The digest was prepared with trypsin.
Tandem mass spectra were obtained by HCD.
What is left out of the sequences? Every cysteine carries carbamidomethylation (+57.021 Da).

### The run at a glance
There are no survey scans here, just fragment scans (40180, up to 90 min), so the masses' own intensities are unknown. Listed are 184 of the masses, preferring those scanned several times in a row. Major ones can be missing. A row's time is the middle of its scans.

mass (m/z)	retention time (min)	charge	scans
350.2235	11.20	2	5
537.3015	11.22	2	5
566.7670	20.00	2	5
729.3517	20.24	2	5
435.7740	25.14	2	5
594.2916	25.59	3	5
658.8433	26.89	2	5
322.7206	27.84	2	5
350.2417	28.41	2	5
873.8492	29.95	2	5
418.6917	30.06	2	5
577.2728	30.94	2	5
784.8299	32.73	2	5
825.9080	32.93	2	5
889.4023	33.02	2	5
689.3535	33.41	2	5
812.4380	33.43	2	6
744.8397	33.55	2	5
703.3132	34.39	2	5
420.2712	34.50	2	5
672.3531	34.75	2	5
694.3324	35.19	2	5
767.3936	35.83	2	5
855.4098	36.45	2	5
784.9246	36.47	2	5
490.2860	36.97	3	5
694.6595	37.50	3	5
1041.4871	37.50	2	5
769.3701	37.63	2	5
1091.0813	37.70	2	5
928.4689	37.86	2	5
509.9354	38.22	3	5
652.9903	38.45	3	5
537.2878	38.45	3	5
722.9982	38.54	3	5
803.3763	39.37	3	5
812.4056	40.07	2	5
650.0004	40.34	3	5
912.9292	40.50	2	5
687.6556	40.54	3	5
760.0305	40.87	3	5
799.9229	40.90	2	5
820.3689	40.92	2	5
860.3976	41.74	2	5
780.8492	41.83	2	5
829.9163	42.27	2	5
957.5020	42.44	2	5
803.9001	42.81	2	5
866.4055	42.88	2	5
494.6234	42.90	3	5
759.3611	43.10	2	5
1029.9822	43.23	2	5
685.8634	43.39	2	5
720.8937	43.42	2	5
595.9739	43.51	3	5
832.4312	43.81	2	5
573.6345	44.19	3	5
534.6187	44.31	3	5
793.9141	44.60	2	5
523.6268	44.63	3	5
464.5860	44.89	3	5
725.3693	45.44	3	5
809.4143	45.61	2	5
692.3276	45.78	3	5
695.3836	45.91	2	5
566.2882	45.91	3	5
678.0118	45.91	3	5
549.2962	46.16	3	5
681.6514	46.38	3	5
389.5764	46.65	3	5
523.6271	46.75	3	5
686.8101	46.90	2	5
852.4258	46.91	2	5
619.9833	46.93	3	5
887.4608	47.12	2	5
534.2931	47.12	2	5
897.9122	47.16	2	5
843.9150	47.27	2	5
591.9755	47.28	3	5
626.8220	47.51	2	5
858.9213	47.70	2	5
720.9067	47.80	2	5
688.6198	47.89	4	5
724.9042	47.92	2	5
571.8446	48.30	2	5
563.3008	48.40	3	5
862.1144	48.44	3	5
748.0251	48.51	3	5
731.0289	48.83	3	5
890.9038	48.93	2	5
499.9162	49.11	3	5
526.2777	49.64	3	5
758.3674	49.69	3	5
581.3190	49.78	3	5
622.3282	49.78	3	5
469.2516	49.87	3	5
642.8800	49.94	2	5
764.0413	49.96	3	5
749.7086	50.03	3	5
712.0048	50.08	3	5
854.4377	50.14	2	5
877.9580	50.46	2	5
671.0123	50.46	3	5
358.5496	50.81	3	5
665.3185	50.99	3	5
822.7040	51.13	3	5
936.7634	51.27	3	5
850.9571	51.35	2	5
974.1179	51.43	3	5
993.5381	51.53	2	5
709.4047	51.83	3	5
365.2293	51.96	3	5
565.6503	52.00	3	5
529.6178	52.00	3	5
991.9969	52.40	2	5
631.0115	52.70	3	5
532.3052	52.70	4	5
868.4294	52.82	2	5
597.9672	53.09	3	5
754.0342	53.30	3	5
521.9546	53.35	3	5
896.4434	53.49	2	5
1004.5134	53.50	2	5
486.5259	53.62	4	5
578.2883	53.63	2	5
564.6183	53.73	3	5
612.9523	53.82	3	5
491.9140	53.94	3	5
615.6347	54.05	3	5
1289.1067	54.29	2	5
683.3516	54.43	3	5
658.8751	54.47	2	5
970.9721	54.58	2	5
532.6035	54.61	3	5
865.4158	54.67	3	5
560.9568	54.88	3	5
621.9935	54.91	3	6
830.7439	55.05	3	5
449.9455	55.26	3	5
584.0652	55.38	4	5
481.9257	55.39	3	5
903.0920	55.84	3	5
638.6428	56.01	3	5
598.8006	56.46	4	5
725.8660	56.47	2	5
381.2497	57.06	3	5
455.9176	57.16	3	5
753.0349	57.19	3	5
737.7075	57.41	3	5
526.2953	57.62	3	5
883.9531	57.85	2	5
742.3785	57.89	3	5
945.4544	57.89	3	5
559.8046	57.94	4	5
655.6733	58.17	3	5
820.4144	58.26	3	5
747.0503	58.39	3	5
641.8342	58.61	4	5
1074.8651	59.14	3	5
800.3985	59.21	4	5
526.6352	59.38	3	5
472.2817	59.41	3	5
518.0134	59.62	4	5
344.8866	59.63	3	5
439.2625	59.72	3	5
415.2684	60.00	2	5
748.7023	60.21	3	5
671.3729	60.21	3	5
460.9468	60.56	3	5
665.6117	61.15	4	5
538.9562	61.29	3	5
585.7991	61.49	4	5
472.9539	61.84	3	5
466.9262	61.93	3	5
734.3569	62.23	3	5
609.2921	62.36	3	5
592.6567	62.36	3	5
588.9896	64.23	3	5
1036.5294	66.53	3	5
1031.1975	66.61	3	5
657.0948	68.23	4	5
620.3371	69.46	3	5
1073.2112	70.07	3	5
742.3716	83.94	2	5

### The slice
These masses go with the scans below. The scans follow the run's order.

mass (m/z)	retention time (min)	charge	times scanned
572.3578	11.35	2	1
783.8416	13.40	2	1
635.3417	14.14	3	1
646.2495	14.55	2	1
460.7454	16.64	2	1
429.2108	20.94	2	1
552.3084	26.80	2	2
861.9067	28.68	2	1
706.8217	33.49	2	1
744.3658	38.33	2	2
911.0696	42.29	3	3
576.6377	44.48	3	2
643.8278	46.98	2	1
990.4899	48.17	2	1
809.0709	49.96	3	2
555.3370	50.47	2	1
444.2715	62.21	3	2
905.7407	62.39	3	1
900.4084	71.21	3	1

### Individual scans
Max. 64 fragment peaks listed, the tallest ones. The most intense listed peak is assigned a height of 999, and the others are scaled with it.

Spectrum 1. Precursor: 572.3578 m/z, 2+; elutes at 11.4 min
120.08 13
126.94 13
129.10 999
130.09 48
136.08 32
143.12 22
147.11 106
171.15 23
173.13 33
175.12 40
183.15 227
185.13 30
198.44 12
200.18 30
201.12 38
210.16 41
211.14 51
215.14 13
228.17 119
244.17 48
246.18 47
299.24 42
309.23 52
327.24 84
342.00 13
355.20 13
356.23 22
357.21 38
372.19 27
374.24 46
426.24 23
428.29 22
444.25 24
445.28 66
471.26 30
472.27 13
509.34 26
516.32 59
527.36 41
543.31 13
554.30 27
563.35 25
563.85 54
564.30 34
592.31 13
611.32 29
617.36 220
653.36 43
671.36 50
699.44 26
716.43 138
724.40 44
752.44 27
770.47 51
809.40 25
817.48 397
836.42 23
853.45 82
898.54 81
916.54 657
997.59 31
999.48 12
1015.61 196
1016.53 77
Likeliest peptide: KVVTVTAAQVK
Conf.: 0.99
Fragment assignments: y1-H2O at 129.10; y1-NH3 at 130.09; y1 at 147.11; int. VT-CO at 173.13; a2 at 200.18; int. VT at 201.12; b2-H2O at 210.16; b2-NH3 at 211.14; b2 at 228.17; y2 at 246.18; a3 at 299.24; b3-H2O at 309.23; b3 at 327.24; y3-H2O at 356.23; y3-NH3 at 357.21; int. TAAQ at 372.19; y3 at 374.24; b4 at 428.29; y4 at 445.28; b5-H2O at 509.34; y5 at 516.32; b5 at 527.36; p-H2O²⁺ at 563.35; p-NH3²⁺ at 563.85; y6 at 617.36; b7 at 699.44; y7 at 716.43; b8 at 770.47; y8 at 817.48; b9 at 898.54; y9 at 916.54; b10 at 997.59; y10 at 1015.61

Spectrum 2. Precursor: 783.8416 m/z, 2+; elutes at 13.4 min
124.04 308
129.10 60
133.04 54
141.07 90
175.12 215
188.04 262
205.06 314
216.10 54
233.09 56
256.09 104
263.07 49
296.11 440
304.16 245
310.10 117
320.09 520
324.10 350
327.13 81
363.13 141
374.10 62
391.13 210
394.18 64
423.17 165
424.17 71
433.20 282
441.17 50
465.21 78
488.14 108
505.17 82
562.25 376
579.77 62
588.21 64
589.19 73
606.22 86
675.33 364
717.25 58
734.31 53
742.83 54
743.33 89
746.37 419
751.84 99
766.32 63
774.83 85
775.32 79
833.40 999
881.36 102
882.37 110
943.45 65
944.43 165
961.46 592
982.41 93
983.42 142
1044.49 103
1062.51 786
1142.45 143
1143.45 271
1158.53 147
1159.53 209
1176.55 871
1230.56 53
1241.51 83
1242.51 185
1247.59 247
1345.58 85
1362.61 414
Likeliest peptide: GM(+15.99)DANTQSALEEER
Conf.: 0.99
Fragment assignments: b2-CH4SO at 141.07; y1 at 175.12; b2 at 205.06; int. NT at 216.10; b3-CH4SO at 256.09; int. M(+15.99)D at 263.07; y2 at 304.16; b3 at 320.09; b4-CH4SO at 327.13; a4 at 363.13; b4 at 391.13; y3 at 433.20; b5-CH4SO at 441.17; b5-NH3 at 488.14; b5 at 505.17; y4 at 562.25; y10-H2O²⁺ at 579.77; b6-H2O at 588.21; b6-NH3 at 589.19; b6 at 606.22; y5 at 675.33; b7-NH3 at 717.25; y6 at 746.37; p-CH4SO²⁺ at 751.84; p-H2O²⁺ at 774.83; y7 at 833.40; y8-H2O at 943.45; y8-NH3 at 944.43; y8 at 961.46; y9-H2O at 1044.49; y9 at 1062.51; y10-H2O at 1158.53; y10-NH3 at 1159.53; y10 at 1176.55; y11-NH3 at 1230.56; y11 at 1247.59; y12-NH3 at 1345.58; y12 at 1362.61

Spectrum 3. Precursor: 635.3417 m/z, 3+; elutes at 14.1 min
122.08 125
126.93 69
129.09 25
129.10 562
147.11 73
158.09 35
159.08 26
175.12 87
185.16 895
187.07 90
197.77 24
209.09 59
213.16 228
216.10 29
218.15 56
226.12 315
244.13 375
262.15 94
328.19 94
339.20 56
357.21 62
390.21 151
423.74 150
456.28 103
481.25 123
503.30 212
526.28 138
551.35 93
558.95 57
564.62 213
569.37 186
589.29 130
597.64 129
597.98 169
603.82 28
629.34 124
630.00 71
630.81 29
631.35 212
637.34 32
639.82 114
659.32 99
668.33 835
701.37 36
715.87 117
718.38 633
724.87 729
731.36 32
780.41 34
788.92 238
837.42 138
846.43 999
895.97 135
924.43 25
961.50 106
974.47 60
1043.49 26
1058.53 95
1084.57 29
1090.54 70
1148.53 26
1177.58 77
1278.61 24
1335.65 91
Likeliest peptide: LVDKLGTSEDKSQLQSR
Conf.: 0.99
Fragment assignments: y1-NH3 at 158.09; int. GT at 159.08; y1 at 175.12; a2 at 185.16; b2 at 213.16; int. SQ at 216.10; int. DK at 244.13; y2 at 262.15; b3 at 328.19; int. DKL at 357.21; y3 at 390.21; y7²⁺ at 423.74; b4 at 456.28; y8²⁺ at 481.25; y4 at 503.30; y14³⁺ at 526.28; b5-H2O at 551.35; y15³⁺ at 564.62; b5 at 569.37; y10²⁺ at 589.29; y16³⁺ at 597.64; y16³⁺ 13C at 597.98; p-H2O³⁺ at 629.34; y11-H2O²⁺ at 630.81; y5 at 631.35; b12²⁺ at 637.34; y11²⁺ at 639.82; y12-H2O²⁺ at 659.32; y12²⁺ at 668.33; b13²⁺ at 701.37; y13-H2O²⁺ at 715.87; y6 at 718.38; y13²⁺ at 724.87; y14-NH3²⁺ at 780.41; y14²⁺ at 788.92; y15-H2O²⁺ at 837.42; y15²⁺ at 846.43; y16²⁺ at 895.97; y8 at 961.50; b10 at 1058.53; y9 at 1090.54; y10 at 1177.58; y11 at 1278.61; y12 at 1335.65

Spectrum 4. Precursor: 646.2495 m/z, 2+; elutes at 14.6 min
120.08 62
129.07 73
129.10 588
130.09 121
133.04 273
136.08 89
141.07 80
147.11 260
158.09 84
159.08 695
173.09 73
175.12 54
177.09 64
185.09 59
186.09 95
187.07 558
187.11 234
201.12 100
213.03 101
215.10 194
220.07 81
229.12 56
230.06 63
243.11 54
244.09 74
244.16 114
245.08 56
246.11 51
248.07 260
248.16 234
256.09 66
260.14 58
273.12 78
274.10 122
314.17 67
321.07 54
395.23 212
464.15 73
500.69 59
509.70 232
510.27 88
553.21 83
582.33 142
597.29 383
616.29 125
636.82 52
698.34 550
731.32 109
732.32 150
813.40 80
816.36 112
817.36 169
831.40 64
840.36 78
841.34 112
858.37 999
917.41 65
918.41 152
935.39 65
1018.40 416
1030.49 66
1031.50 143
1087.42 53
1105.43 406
Likeliest peptide: DASCCTSDFTK
Conf.: 0.99
Fragment assignments: F immonium at 120.08; y1-H2O at 129.10; y1-NH3 at 130.09; C(cam) immonium at 133.04; y1 at 147.11; a2 at 159.08; b2 at 187.07; int. SC-CO at 220.07; int. SC-H2O at 230.06; a3 at 246.11; int. SC at 248.07; y2 at 248.16; b3-H2O at 256.09; b3 at 274.10; int. CC at 321.07; y3 at 395.23; int. CTSD at 464.15; y8-H2O²⁺ at 500.69; y8²⁺ at 509.70; y5 at 597.29; y6 at 698.34; y7-H2O at 840.36; y7-NH3 at 841.34; y7 at 858.37; y8 at 1018.40; y9-H2O at 1087.42; y9 at 1105.43

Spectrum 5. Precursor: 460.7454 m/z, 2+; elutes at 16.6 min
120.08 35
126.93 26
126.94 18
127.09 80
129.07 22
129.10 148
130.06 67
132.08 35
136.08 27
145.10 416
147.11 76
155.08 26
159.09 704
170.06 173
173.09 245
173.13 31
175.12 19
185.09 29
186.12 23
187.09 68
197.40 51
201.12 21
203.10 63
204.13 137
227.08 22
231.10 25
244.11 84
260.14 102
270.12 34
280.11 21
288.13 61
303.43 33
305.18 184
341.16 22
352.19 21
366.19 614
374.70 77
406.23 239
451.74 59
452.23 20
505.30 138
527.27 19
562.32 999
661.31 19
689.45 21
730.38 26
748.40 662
Likeliest peptide: ATWGVTTGK
Conf.: 0.99
Fragment assignments: y1-H2O at 129.10; a2 at 145.10; y1 at 147.11; b2-H2O at 155.08; W immonium at 159.09; b2 at 173.09; int. VT-CO at 173.13; int. TT-H2O at 185.09; y2-H2O at 186.12; int. VT at 201.12; int. TT at 203.10; y2 at 204.13; int. WG at 244.11; int. TW-CO at 260.14; int. TW-H2O at 270.12; int. TW at 288.13; y3 at 305.18; b3-H2O at 341.16; y7-NH3²⁺ at 366.19; y7²⁺ at 374.70; y4 at 406.23; p-H2O²⁺ at 451.74; p-NH3²⁺ at 452.23; y5 at 505.30; y6 at 562.32; y7-H2O at 730.38; y7 at 748.40

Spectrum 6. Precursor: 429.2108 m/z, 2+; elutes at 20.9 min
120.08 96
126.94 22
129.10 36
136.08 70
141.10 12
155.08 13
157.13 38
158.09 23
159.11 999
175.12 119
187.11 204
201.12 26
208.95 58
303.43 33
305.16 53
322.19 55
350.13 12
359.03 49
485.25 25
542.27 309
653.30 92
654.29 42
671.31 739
Likeliest peptide: SVEGYFR
Conf.: 0.99
Fragment assignments: F immonium at 120.08; Y immonium at 136.08; y1-NH3 at 158.09; a2 at 159.11; y1 at 175.12; b2 at 187.11; y2-NH3 at 305.16; y2 at 322.19; int. EGY at 350.13; y3 at 485.25; y4 at 542.27; y5-H2O at 653.30; y5-NH3 at 654.29; y5 at 671.31

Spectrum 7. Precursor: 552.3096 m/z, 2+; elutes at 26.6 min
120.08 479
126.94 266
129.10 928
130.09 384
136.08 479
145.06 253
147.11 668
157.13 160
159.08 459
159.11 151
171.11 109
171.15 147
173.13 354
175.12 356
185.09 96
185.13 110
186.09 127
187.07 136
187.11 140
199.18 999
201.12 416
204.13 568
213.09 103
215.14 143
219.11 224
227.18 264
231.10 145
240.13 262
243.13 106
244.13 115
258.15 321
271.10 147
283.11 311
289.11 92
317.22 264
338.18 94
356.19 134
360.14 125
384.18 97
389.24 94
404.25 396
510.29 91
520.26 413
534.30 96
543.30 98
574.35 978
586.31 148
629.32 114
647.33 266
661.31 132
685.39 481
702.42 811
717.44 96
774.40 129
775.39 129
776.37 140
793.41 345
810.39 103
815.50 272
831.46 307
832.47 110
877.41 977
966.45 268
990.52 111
Likeliest peptide: GSGSLQGLSIGK
Conf.: 0.90
Fragment assignments: y1-H2O at 129.10; y1-NH3 at 130.09; b2 at 145.06; y1 at 147.11; y2-NH3 at 187.11; y2 at 204.13; int. GSL-H2O at 240.13; int. GSL at 258.15; b4-H2O at 271.10; b4 at 289.11; y3 at 317.22; b5-H2O at 384.18; y4 at 404.25; p-H2O²⁺ at 543.30; y6 at 574.35; y7-NH3 at 685.39; y7 at 702.42; y8 at 815.50

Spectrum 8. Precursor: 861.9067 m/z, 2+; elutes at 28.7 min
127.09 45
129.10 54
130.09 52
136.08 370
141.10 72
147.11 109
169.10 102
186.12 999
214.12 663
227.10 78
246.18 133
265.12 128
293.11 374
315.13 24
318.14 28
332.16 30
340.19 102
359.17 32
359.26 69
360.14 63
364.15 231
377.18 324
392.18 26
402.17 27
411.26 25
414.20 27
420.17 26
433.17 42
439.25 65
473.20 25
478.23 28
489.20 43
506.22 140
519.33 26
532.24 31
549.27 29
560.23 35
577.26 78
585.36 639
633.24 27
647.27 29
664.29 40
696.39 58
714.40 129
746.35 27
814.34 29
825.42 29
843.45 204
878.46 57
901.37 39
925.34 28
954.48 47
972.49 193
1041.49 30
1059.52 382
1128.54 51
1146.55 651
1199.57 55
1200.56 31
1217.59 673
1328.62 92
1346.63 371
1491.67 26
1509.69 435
Likeliest peptide: NVYEASSEEEPEIVK
Conf.: 0.99
Fragment assignments: y1-H2O at 129.10; y1-NH3 at 130.09; Y immonium at 136.08; y1 at 147.11; a2 at 186.12; b2 at 214.12; int. EP at 227.10; y2 at 246.18; int. YE-CO at 265.12; int. YE at 293.11; int. PEI at 340.19; b3-H2O at 359.17; y3 at 359.26; int. YEA at 364.15; b3 at 377.18; int. VYE at 392.18; int. PEIV at 439.25; y8-NH3²⁺ at 478.23; b4-NH3 at 489.20; b4 at 506.22; a5 at 549.27; b5-NH3 at 560.23; b5 at 577.26; y5 at 585.36; b6-NH3 at 647.27; b6 at 664.29; y6-H2O at 696.39; y6 at 714.40; y13-H2O²⁺ at 746.35; y7 at 843.45; y8-H2O at 954.48; y8 at 972.49; y9 at 1059.52; y10-H2O at 1128.54; y10 at 1146.55; y11-H2O at 1199.57; y11-NH3 at 1200.56; y11 at 1217.59; y12-H2O at 1328.62; y12 at 1346.63; y13-H2O at 1491.67; y13 at 1509.69

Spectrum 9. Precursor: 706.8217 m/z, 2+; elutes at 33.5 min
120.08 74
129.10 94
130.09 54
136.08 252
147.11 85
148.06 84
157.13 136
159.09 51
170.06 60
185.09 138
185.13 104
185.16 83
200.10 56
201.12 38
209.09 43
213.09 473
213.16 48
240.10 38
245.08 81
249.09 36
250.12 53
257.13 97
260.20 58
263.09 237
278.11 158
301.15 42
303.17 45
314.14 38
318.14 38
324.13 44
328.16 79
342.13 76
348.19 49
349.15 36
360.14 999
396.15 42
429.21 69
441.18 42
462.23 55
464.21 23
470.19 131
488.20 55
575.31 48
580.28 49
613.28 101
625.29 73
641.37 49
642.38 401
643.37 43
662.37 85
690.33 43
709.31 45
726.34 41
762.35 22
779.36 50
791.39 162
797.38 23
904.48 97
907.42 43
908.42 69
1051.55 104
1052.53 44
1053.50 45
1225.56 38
Likeliest peptide: ALYNYTAQQPDE
Conf.: 0.99
Fragment assignments: Y immonium at 136.08; y1 at 148.06; a2 at 157.13; int. PD-CO at 185.09; b2 at 185.13; int. AQ at 200.10; int. PD at 213.09; y2-H2O at 245.08; int. YN-CO at 250.12; int. QQ at 257.13; y2 at 263.09; int. YN at 278.11; int. TAQ at 301.15; y3-H2O at 342.13; b3 at 348.19; y3 at 360.14; int. YNY at 441.18; b4 at 462.23; int. YTAQ at 464.21; y4-H2O at 470.19; y4 at 488.20; b5 at 625.29; b6-NH3 at 709.31; b6 at 726.34; b7-H2O at 779.36; b7 at 797.38; b8-H2O at 907.42; b8-NH3 at 908.42; b9 at 1053.50

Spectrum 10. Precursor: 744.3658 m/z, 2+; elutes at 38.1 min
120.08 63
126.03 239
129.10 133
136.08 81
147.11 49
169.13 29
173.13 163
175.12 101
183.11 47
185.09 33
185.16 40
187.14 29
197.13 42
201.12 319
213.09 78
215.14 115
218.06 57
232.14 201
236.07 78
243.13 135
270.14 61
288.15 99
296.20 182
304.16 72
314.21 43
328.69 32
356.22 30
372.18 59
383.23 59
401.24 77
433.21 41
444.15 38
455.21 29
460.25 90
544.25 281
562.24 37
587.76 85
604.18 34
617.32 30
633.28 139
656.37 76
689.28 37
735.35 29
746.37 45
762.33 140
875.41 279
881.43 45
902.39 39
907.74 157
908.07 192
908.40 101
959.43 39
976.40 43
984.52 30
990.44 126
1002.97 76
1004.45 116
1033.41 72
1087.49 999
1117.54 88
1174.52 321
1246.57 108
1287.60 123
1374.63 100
Likeliest peptide: ISLSPDLEAEEER
Conf.: 0.99
Fragment assignments: a2 at 173.13; y1 at 175.12; b2-H2O at 183.11; int. SP at 185.09; b2 at 201.12; int. PD at 213.09; int. LE-CO at 215.14; int. LE at 243.13; int. SLS-H2O at 270.14; int. SLS at 288.15; b3-H2O at 296.20; y2 at 304.16; b3 at 314.21; b4-H2O at 383.23; b4 at 401.24; y3 at 433.21; int. PDLE at 455.21; y9²⁺ at 544.25; y4 at 562.24; y10²⁺ at 587.76; y5 at 633.28; y6 at 762.33; y7 at 875.41; y8 at 990.44; y9 at 1087.49; y10 at 1174.52; y11 at 1287.60; y12 at 1374.63

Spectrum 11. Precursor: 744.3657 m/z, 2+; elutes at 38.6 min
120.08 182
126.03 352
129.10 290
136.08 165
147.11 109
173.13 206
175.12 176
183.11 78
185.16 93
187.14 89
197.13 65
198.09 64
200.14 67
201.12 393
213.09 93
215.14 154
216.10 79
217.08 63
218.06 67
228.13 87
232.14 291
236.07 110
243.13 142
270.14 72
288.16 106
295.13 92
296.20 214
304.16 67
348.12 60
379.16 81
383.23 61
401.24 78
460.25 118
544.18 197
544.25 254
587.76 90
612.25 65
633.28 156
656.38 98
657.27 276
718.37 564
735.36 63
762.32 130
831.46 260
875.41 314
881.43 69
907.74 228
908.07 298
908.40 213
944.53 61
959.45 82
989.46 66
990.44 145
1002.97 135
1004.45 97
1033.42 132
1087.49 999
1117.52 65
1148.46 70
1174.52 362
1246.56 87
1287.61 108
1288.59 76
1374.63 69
The same precursor as scan 10. Recurring here: scan 10's y7, y8, y9, y9²⁺, y10, y10²⁺, y11 and y12.
Likeliest peptide: ISLSPDLEAEEER
Conf.: 0.99
Fragment assignments: a2 at 173.13; y1 at 175.12; b2-H2O at 183.11; b2 at 201.12; int. SLS-H2O at 270.14; int. SLS at 288.16; b3-H2O at 296.20; y2 at 304.16; b4-H2O at 383.23; b4 at 401.24; y9²⁺ at 544.25; y10²⁺ at 587.76; y5 at 633.28; p-H2O²⁺ at 735.36; y6 at 762.32; y7 at 875.41; y8 at 990.44; y9 at 1087.49; y10 at 1174.52; y11 at 1287.61; y12 at 1374.63

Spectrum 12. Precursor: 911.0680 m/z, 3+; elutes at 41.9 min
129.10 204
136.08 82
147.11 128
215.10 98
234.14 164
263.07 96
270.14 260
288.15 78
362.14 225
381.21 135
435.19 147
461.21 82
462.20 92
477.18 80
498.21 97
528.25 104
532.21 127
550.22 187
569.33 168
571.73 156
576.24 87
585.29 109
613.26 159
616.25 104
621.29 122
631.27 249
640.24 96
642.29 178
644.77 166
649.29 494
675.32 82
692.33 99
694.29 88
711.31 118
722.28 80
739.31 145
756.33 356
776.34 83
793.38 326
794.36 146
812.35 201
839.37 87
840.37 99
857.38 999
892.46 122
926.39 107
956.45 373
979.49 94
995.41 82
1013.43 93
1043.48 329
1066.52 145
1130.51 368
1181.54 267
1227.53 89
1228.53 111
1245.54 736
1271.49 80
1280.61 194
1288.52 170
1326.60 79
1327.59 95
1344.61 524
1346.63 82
Likeliest peptide: STVMDVYNSM(+31.99)AGVVDSSVTNNM(+15.99)FSK
Conf.: 0.50
Lower-ranked matches: STVM(+31.99)DVYNSMAGVVDSSVTNNM(+15.99)FSK 0.35
Localization is not certain.
Fragment assignments, assuming the first: y1-H2O at 129.10; Y immonium at 136.08; y1 at 147.11; int. DV at 215.10; y2 at 234.14; b3-H2O at 270.14; b3 at 288.15; y3 at 381.21; int. TNNM(+15.99) at 477.18; y4 at 528.25; y5 at 642.29; y6-CH4SO at 692.33; y6-NH3 at 739.31; y6 at 756.33; y7-CH4SO at 793.38; y7-H2O at 839.37; y7 at 857.38; y8 at 956.45; y9-CH4SO at 979.49; y9 at 1043.48; y10-CH4SO at 1066.52; y10 at 1130.51; y11-CH4SO at 1181.54; y11-H2O at 1227.53; y11-H2O 13C at 1228.53; y11 at 1245.54; b12-NH3 at 1271.49; y12-CH4SO at 1280.61; b12 at 1288.52; y12-H2O at 1326.60; y12-NH3 at 1327.59; y12 at 1344.61

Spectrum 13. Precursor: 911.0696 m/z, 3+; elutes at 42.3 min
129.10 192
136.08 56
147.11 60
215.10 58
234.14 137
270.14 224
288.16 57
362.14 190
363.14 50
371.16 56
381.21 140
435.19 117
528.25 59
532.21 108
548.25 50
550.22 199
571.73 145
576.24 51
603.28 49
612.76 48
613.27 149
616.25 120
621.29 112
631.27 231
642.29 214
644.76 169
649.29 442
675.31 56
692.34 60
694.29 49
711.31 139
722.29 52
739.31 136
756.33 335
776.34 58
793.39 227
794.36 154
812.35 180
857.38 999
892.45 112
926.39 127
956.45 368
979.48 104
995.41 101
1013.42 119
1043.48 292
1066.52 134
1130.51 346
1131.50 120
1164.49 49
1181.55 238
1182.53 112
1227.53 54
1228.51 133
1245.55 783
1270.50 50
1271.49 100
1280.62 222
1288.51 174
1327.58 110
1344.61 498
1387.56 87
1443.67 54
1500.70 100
Likeliest peptide: STVMDVYNSM(+31.99)AGVVDSSVTNNM(+15.99)FSK
Conf.: 0.50
Lower-ranked matches: STVM(+31.99)DVYNSMAGVVDSSVTNNM(+15.99)FSK 0.35
Localization is not certain.
Fragment assignments, assuming the first: y1-H2O at 129.10; Y immonium at 136.08; y1 at 147.11; int. DV at 215.10; y2 at 234.14; b3-H2O at 270.14; b3 at 288.16; y3 at 381.21; y4 at 528.25; y5 at 642.29; y6-CH4SO at 692.34; y6-NH3 at 739.31; y6 at 756.33; y7-CH4SO at 793.39; y7 at 857.38; y8-CH4SO at 892.45; y8 at 956.45; y9-CH4SO at 979.48; y9 at 1043.48; y10-CH4SO at 1066.52; y10 at 1130.51; y11-CH4SO at 1181.55; y11-H2O at 1227.53; y11-NH3 at 1228.51; y11 at 1245.55; b12-H2O at 1270.50; b12-NH3 at 1271.49; b12 at 1288.51; y12-NH3 at 1327.58; y12 at 1344.61; y13 at 1443.67; y14 at 1500.70

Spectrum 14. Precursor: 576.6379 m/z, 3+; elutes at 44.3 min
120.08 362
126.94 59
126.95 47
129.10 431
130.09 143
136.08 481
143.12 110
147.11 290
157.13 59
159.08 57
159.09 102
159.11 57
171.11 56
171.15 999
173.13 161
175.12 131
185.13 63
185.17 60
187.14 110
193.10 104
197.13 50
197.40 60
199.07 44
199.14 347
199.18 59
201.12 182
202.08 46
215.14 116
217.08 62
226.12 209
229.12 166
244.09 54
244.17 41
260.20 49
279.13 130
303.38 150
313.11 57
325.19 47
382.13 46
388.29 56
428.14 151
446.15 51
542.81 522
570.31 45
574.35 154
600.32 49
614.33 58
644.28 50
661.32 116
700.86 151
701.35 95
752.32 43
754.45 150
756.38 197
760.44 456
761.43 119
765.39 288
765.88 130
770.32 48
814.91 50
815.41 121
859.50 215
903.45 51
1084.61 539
Likeliest peptide: VVESNDPQVWADKIK
Conf.: 0.99
Fragment assignments: y1-H2O at 129.10; y1-NH3 at 130.09; y1 at 147.11; W immonium at 159.09; a2 at 171.15; int. ES-H2O at 199.07; b2 at 199.14; int. VE-CO at 201.12; int. SN at 202.08; int. ES at 217.08; int. PQ at 226.12; int. VE at 229.12; y2 at 260.20; int. PQV at 325.19; y3 at 388.29; int. ESND at 446.15; y9²⁺ at 542.81; y5 at 574.35; y10²⁺ at 600.32; b6 at 644.28; y12²⁺ at 700.86; y13-H2O²⁺ at 756.38; y6 at 760.44; y13²⁺ at 765.39; y14²⁺ at 814.91; y7 at 859.50; y9 at 1084.61

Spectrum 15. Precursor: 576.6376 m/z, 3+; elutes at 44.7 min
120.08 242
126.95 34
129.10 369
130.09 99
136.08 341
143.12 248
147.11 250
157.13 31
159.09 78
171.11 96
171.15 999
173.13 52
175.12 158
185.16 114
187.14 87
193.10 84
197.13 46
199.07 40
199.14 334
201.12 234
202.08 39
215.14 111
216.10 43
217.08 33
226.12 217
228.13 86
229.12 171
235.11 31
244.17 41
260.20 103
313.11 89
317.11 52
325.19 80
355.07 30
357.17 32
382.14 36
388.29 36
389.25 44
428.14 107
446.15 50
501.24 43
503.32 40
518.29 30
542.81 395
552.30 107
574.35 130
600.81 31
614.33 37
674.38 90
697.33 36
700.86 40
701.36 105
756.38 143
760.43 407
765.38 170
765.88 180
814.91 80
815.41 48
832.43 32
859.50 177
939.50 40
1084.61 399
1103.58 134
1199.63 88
Same precursor as scan 14 and at about the same time. The peaks in common include scan 14's y5, y6, y7, y9, y9²⁺, y12²⁺, y13²⁺ and y14²⁺.
Likeliest peptide: VVESNDPQVWADKIK
Conf.: 0.99
Fragment assignments: y1-H2O at 129.10; y1-NH3 at 130.09; y1 at 147.11; W immonium at 159.09; a2 at 171.15; int. ES-H2O at 199.07; b2 at 199.14; int. VE-CO at 201.12; int. SN at 202.08; int. ES at 217.08; int. PQ at 226.12; int. QV at 228.13; int. VE at 229.12; y2 at 260.20; int. SND at 317.11; int. PQV at 325.19; y3 at 388.29; int. ESND at 446.15; int. WADK at 501.24; y4 at 503.32; y9²⁺ at 542.81; y5 at 574.35; int. PQVWAD at 697.33; y12²⁺ at 700.86; y13-H2O²⁺ at 756.38; y6 at 760.43; y13²⁺ at 765.38; y13²⁺ 13C at 765.88; y14²⁺ at 814.91; y7 at 859.50; y9 at 1084.61; y10 at 1199.63

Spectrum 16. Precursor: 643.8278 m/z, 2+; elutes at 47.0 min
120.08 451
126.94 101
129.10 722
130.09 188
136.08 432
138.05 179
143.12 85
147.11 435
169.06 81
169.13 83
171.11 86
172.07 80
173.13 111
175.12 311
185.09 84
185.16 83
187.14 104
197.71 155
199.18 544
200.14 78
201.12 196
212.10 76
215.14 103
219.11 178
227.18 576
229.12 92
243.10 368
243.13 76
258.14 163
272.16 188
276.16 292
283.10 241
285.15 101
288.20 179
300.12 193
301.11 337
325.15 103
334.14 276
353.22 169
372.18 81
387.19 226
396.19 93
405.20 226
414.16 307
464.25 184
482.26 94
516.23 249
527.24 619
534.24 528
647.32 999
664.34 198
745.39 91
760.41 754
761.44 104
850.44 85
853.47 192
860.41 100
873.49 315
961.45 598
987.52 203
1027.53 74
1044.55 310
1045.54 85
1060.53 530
Likeliest peptide: (-17.03)-QTSNILEEIEK
Conf.: 0.98
Fragment assignments: y1-H2O at 129.10; y1-NH3 at 130.09; y1 at 147.11; a2 at 185.09; y2-H2O at 258.14; y2 at 276.16; b3 at 300.12; int. LEE at 372.18; b4 at 414.16; b5 at 527.24; y5 at 647.32; y6 at 760.41; y7 at 873.49; y8 at 987.52

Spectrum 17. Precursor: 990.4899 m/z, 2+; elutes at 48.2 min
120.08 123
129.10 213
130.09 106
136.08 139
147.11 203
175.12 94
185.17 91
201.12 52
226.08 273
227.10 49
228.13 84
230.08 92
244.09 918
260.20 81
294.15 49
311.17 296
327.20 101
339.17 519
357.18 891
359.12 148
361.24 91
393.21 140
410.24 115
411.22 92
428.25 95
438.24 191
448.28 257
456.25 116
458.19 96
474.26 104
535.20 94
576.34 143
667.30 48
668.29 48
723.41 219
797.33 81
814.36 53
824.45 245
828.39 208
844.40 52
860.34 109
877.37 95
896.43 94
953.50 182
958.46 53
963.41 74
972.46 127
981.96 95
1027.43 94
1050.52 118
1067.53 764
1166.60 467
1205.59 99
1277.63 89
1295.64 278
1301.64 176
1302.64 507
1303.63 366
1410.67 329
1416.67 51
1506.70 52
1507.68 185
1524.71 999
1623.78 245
Likeliest peptide: ENLVNDEVNETFQSTIK
Conf.: 0.90
Fragment assignments: F immonium at 120.08; y1-H2O at 129.10; y1-NH3 at 130.09; y1 at 147.11; b2-H2O at 226.08; int. NL at 228.13; int. ND at 230.08; b2 at 244.09; y2 at 260.20; int. NLV at 327.20; b3-H2O at 339.17; b3 at 357.18; int. NDE at 359.12; y3 at 361.24; a4 at 428.25; b4-H2O at 438.24; y4 at 448.28; b4 at 456.25; int. VNDE at 458.19; y5 at 576.34; b6-H2O at 667.30; b6-NH3 at 668.29; y6 at 723.41; b7-NH3 at 797.33; b7 at 814.36; y7 at 824.45; y8 at 953.50; p-NH3²⁺ at 981.96; y9-NH3 at 1050.52; y9 at 1067.53; y10 at 1166.60; y11-H2O at 1277.63; y11 at 1295.64; y12 at 1410.67; y13-H2O at 1506.70; y13-NH3 at 1507.68; y13 at 1524.71; y14 at 1623.78

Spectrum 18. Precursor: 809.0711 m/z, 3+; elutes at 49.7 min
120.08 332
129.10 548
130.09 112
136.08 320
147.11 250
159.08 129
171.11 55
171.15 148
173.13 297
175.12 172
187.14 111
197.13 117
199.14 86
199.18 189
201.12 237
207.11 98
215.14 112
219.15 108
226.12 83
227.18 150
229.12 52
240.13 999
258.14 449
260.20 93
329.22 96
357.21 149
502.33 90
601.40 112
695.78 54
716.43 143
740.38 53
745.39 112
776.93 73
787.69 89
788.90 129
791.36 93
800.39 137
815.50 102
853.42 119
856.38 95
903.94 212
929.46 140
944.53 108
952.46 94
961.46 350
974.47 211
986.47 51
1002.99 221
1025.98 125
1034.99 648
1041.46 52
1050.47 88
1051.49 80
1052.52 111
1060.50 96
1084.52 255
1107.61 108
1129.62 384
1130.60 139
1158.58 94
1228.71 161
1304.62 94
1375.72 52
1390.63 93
Likeliest peptide: GTVVFDTESNM(+15.99)VGQEVDVNKIK
Conf.: 0.99
Fragment assignments: F immonium at 120.08; y1-H2O at 129.10; y1-NH3 at 130.09; y1 at 147.11; b2 at 159.08; int. VV-CO at 171.15; int. TV-CO at 173.13; int. VV at 199.14; int. TV at 201.12; int. EV at 229.12; b3-H2O at 240.13; b3 at 258.14; y2 at 260.20; a4 at 329.22; b4 at 357.21; y4 at 502.33; y5 at 601.40; y6 at 716.43; y13²⁺ at 745.39; y14²⁺ at 788.90; y7 at 815.50; y15²⁺ at 853.42; y16²⁺ at 903.94; y17-CH4SO²⁺ at 929.46; y8 at 944.53; y17-H2O²⁺ at 952.46; y17²⁺ at 961.46; y18-CH4SO²⁺ at 1002.99; y18-H2O²⁺ at 1025.98; y18²⁺ at 1034.99; b10 at 1050.47; y19²⁺ at 1084.52; y10 at 1129.62; y11 at 1228.71; y12 at 1375.72

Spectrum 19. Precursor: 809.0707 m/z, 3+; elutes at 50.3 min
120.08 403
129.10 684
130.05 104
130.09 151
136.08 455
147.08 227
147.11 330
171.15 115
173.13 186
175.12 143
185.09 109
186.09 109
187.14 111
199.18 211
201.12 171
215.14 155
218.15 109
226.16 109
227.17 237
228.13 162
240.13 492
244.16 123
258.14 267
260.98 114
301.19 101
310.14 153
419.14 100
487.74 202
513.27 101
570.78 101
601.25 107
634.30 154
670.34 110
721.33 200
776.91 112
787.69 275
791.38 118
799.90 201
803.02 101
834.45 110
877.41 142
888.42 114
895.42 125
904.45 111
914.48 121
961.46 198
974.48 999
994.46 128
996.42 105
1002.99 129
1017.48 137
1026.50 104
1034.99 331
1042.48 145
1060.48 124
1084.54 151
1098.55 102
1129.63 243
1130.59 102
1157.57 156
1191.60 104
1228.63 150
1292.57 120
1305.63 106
Same precursor as scan 18. Recurring here: that scan's b3, y1, y10, y17²⁺, y18²⁺ and y19²⁺.
Likeliest peptide: GTVVFDTESNM(+15.99)VGQEVDVNKIK
Conf.: 0.60
Fragment assignments: F immonium at 120.08; y1-H2O at 129.10; y1-NH3 at 130.09; y1 at 147.11; b3-H2O at 240.13; b3 at 258.14; y17²⁺ at 961.46; y18-NH3²⁺ at 1026.50; y18²⁺ at 1034.99; y19²⁺ at 1084.54; y10 at 1129.63

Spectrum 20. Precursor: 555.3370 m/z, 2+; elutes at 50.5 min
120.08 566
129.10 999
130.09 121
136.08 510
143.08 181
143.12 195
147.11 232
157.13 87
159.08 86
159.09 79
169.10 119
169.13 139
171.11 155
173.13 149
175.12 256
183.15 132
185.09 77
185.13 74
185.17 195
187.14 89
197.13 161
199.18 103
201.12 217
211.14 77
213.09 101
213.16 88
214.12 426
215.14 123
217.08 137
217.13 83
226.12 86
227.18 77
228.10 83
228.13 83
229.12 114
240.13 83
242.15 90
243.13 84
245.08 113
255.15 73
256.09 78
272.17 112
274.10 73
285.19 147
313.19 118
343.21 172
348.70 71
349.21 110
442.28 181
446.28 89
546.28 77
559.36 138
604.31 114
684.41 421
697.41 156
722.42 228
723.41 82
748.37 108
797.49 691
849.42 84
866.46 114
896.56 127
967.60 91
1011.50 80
Likeliest peptide: AAAVLEIVAPR
Conf.: 0.99
Fragment assignments: b2 at 143.08; y1 at 175.12; b3 at 214.12; int. AAV at 242.15; y2-NH3 at 255.15; y2 at 272.17; a4 at 285.19; b4 at 313.19; y3 at 343.21; y4 at 442.28; y6 at 684.41; y7 at 797.49; y8 at 896.56; y9 at 967.60

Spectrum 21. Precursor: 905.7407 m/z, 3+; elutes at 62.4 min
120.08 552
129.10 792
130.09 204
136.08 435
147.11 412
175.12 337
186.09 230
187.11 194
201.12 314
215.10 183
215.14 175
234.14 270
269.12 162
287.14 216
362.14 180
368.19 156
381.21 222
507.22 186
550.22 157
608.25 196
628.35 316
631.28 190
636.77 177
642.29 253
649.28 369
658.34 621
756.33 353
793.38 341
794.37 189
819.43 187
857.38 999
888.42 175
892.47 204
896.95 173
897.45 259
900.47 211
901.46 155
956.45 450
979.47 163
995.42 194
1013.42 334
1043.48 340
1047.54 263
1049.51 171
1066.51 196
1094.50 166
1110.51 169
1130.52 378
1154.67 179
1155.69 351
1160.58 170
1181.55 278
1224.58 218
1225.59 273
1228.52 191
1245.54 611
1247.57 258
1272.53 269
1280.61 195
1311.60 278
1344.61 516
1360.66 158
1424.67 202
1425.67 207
Likeliest peptide: STVM(+15.99)DVYNSMAGVVDSSVTNNM(+15.99)FSK
Conf.: 0.99
Fragment assignments: F immonium at 120.08; y1-H2O at 129.10; y1-NH3 at 130.09; Y immonium at 136.08; y1 at 147.11; int. SV at 187.11; int. TV at 201.12; int. DV at 215.10; y2 at 234.14; int. VM(+15.99)D at 362.14; y3 at 381.21; b5 at 550.22; b6-H2O at 631.28; y5 at 642.29; b6 at 649.28; y6 at 756.33; y7-CH4SO at 793.38; y7 at 857.38; y8 at 956.45; b9-H2O at 995.42; b9 at 1013.42; y9 at 1043.48; y10 at 1130.52; y11-CH4SO at 1181.55; y11-NH3 at 1228.52; y11 at 1245.54; b12 at 1272.53; y12-CH4SO at 1280.61; y12 at 1344.61; y13-H2O at 1425.67

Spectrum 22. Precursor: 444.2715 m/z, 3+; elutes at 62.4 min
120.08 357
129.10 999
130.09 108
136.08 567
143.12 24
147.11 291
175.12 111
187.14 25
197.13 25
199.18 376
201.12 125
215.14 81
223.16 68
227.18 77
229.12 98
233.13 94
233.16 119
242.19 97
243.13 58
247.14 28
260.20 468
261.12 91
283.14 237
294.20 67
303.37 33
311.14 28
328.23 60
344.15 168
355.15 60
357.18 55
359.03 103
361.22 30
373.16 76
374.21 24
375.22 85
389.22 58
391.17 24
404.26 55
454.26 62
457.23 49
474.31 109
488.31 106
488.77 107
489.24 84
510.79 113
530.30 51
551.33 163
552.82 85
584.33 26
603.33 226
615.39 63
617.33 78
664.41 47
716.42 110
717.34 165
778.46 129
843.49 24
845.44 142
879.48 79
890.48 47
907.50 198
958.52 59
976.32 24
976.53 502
Likeliest peptide: LIKPYLDLDIK
Conf.: 0.99
Fragment assignments: y1-H2O at 129.10; y1-NH3 at 130.09; Y immonium at 136.08; y1 at 147.11; a2 at 199.18; int. LD-CO at 201.12; b2 at 227.18; int. LD at 229.12; int. PY-CO at 233.13; y2-H2O at 242.19; y2 at 260.20; int. PY at 261.12; int. DLD at 344.15; int. PYL at 374.21; y3 at 375.22; int. KPY at 389.22; int. LDLD at 457.23; y4 at 488.31; y8²⁺ at 488.77; y9²⁺ at 552.82; y5 at 603.33; b5 at 615.39; y6 at 716.42; b7 at 843.49; y7 at 879.48; y8-H2O at 958.52; y8 at 976.53

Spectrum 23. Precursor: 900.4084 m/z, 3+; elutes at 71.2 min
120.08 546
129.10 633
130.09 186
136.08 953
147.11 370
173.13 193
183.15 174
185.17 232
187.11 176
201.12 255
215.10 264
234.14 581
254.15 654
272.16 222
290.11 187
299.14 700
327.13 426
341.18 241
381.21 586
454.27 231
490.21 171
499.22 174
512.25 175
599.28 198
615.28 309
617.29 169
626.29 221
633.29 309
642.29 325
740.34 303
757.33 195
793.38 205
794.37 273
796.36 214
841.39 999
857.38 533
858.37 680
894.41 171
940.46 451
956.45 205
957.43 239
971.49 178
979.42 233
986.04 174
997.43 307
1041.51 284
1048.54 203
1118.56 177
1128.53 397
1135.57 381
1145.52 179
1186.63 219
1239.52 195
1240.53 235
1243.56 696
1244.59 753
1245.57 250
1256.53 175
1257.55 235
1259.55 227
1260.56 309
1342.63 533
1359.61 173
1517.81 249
Against scan 21, this peptide measures about 16.00 Da lighter. Recurring here: scan 21's y1, y2 and y3. Shifted by that mass: that scan's b6 to 633.29, b9 to 997.43, y5 to 626.29, y6 to 740.34, y7 to 841.39.
Likeliest peptide: STVMDVYNSM(+15.99)AGVVDSSVTNNMFSK
Conf.: 0.75
Lower-ranked matches: STVMDVYNSMAGVVDSSVTNNM(+15.99)FSK 0.25
Localization is not certain.
Fragment assignments, assuming the first: F immonium at 120.08; y1-H2O at 129.10; y1-NH3 at 130.09; Y immonium at 136.08; y1 at 147.11; y2 at 234.14; y3 at 381.21; y4 at 512.25; y11²⁺ at 615.28; y5 at 626.29; b6 at 633.29; y6 at 740.34; b7 at 796.36; y7 at 841.39; y8 at 940.46; b9-H2O at 979.42; b9 at 997.43

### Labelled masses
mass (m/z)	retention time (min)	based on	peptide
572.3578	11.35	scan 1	KVVTVTAAQVK
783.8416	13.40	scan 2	GM(+15.99)DANTQSALEEER
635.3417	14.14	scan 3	LVDKLGTSEDKSQLQSR
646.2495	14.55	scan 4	DASCCTSDFTK
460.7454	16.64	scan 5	ATWGVTTGK
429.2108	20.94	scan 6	SVEGYFR
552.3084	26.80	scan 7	GSGSLQGLSIGK
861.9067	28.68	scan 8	NVYEASSEEEPEIVK
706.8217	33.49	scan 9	ALYNYTAQQPDE
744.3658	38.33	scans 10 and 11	ISLSPDLEAEEER
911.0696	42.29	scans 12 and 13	STVMDVYNSM(+31.99)AGVVDSSVTNNM(+15.99)FSK (site uncertain)
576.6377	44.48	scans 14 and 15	VVESNDPQVWADKIK
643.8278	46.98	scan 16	(-17.03)-QTSNILEEIEK
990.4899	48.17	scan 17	ENLVNDEVNETFQSTIK
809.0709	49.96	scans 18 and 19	GTVVFDTESNM(+15.99)VGQEVDVNKIK
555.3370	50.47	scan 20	AAAVLEIVAPR
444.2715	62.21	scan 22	LIKPYLDLDIK
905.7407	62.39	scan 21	STVM(+15.99)DVYNSMAGVVDSSVTNNM(+15.99)FSK
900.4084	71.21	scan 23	STVMDVYNSM(+15.99)AGVVDSSVTNNMFSK (site uncertain)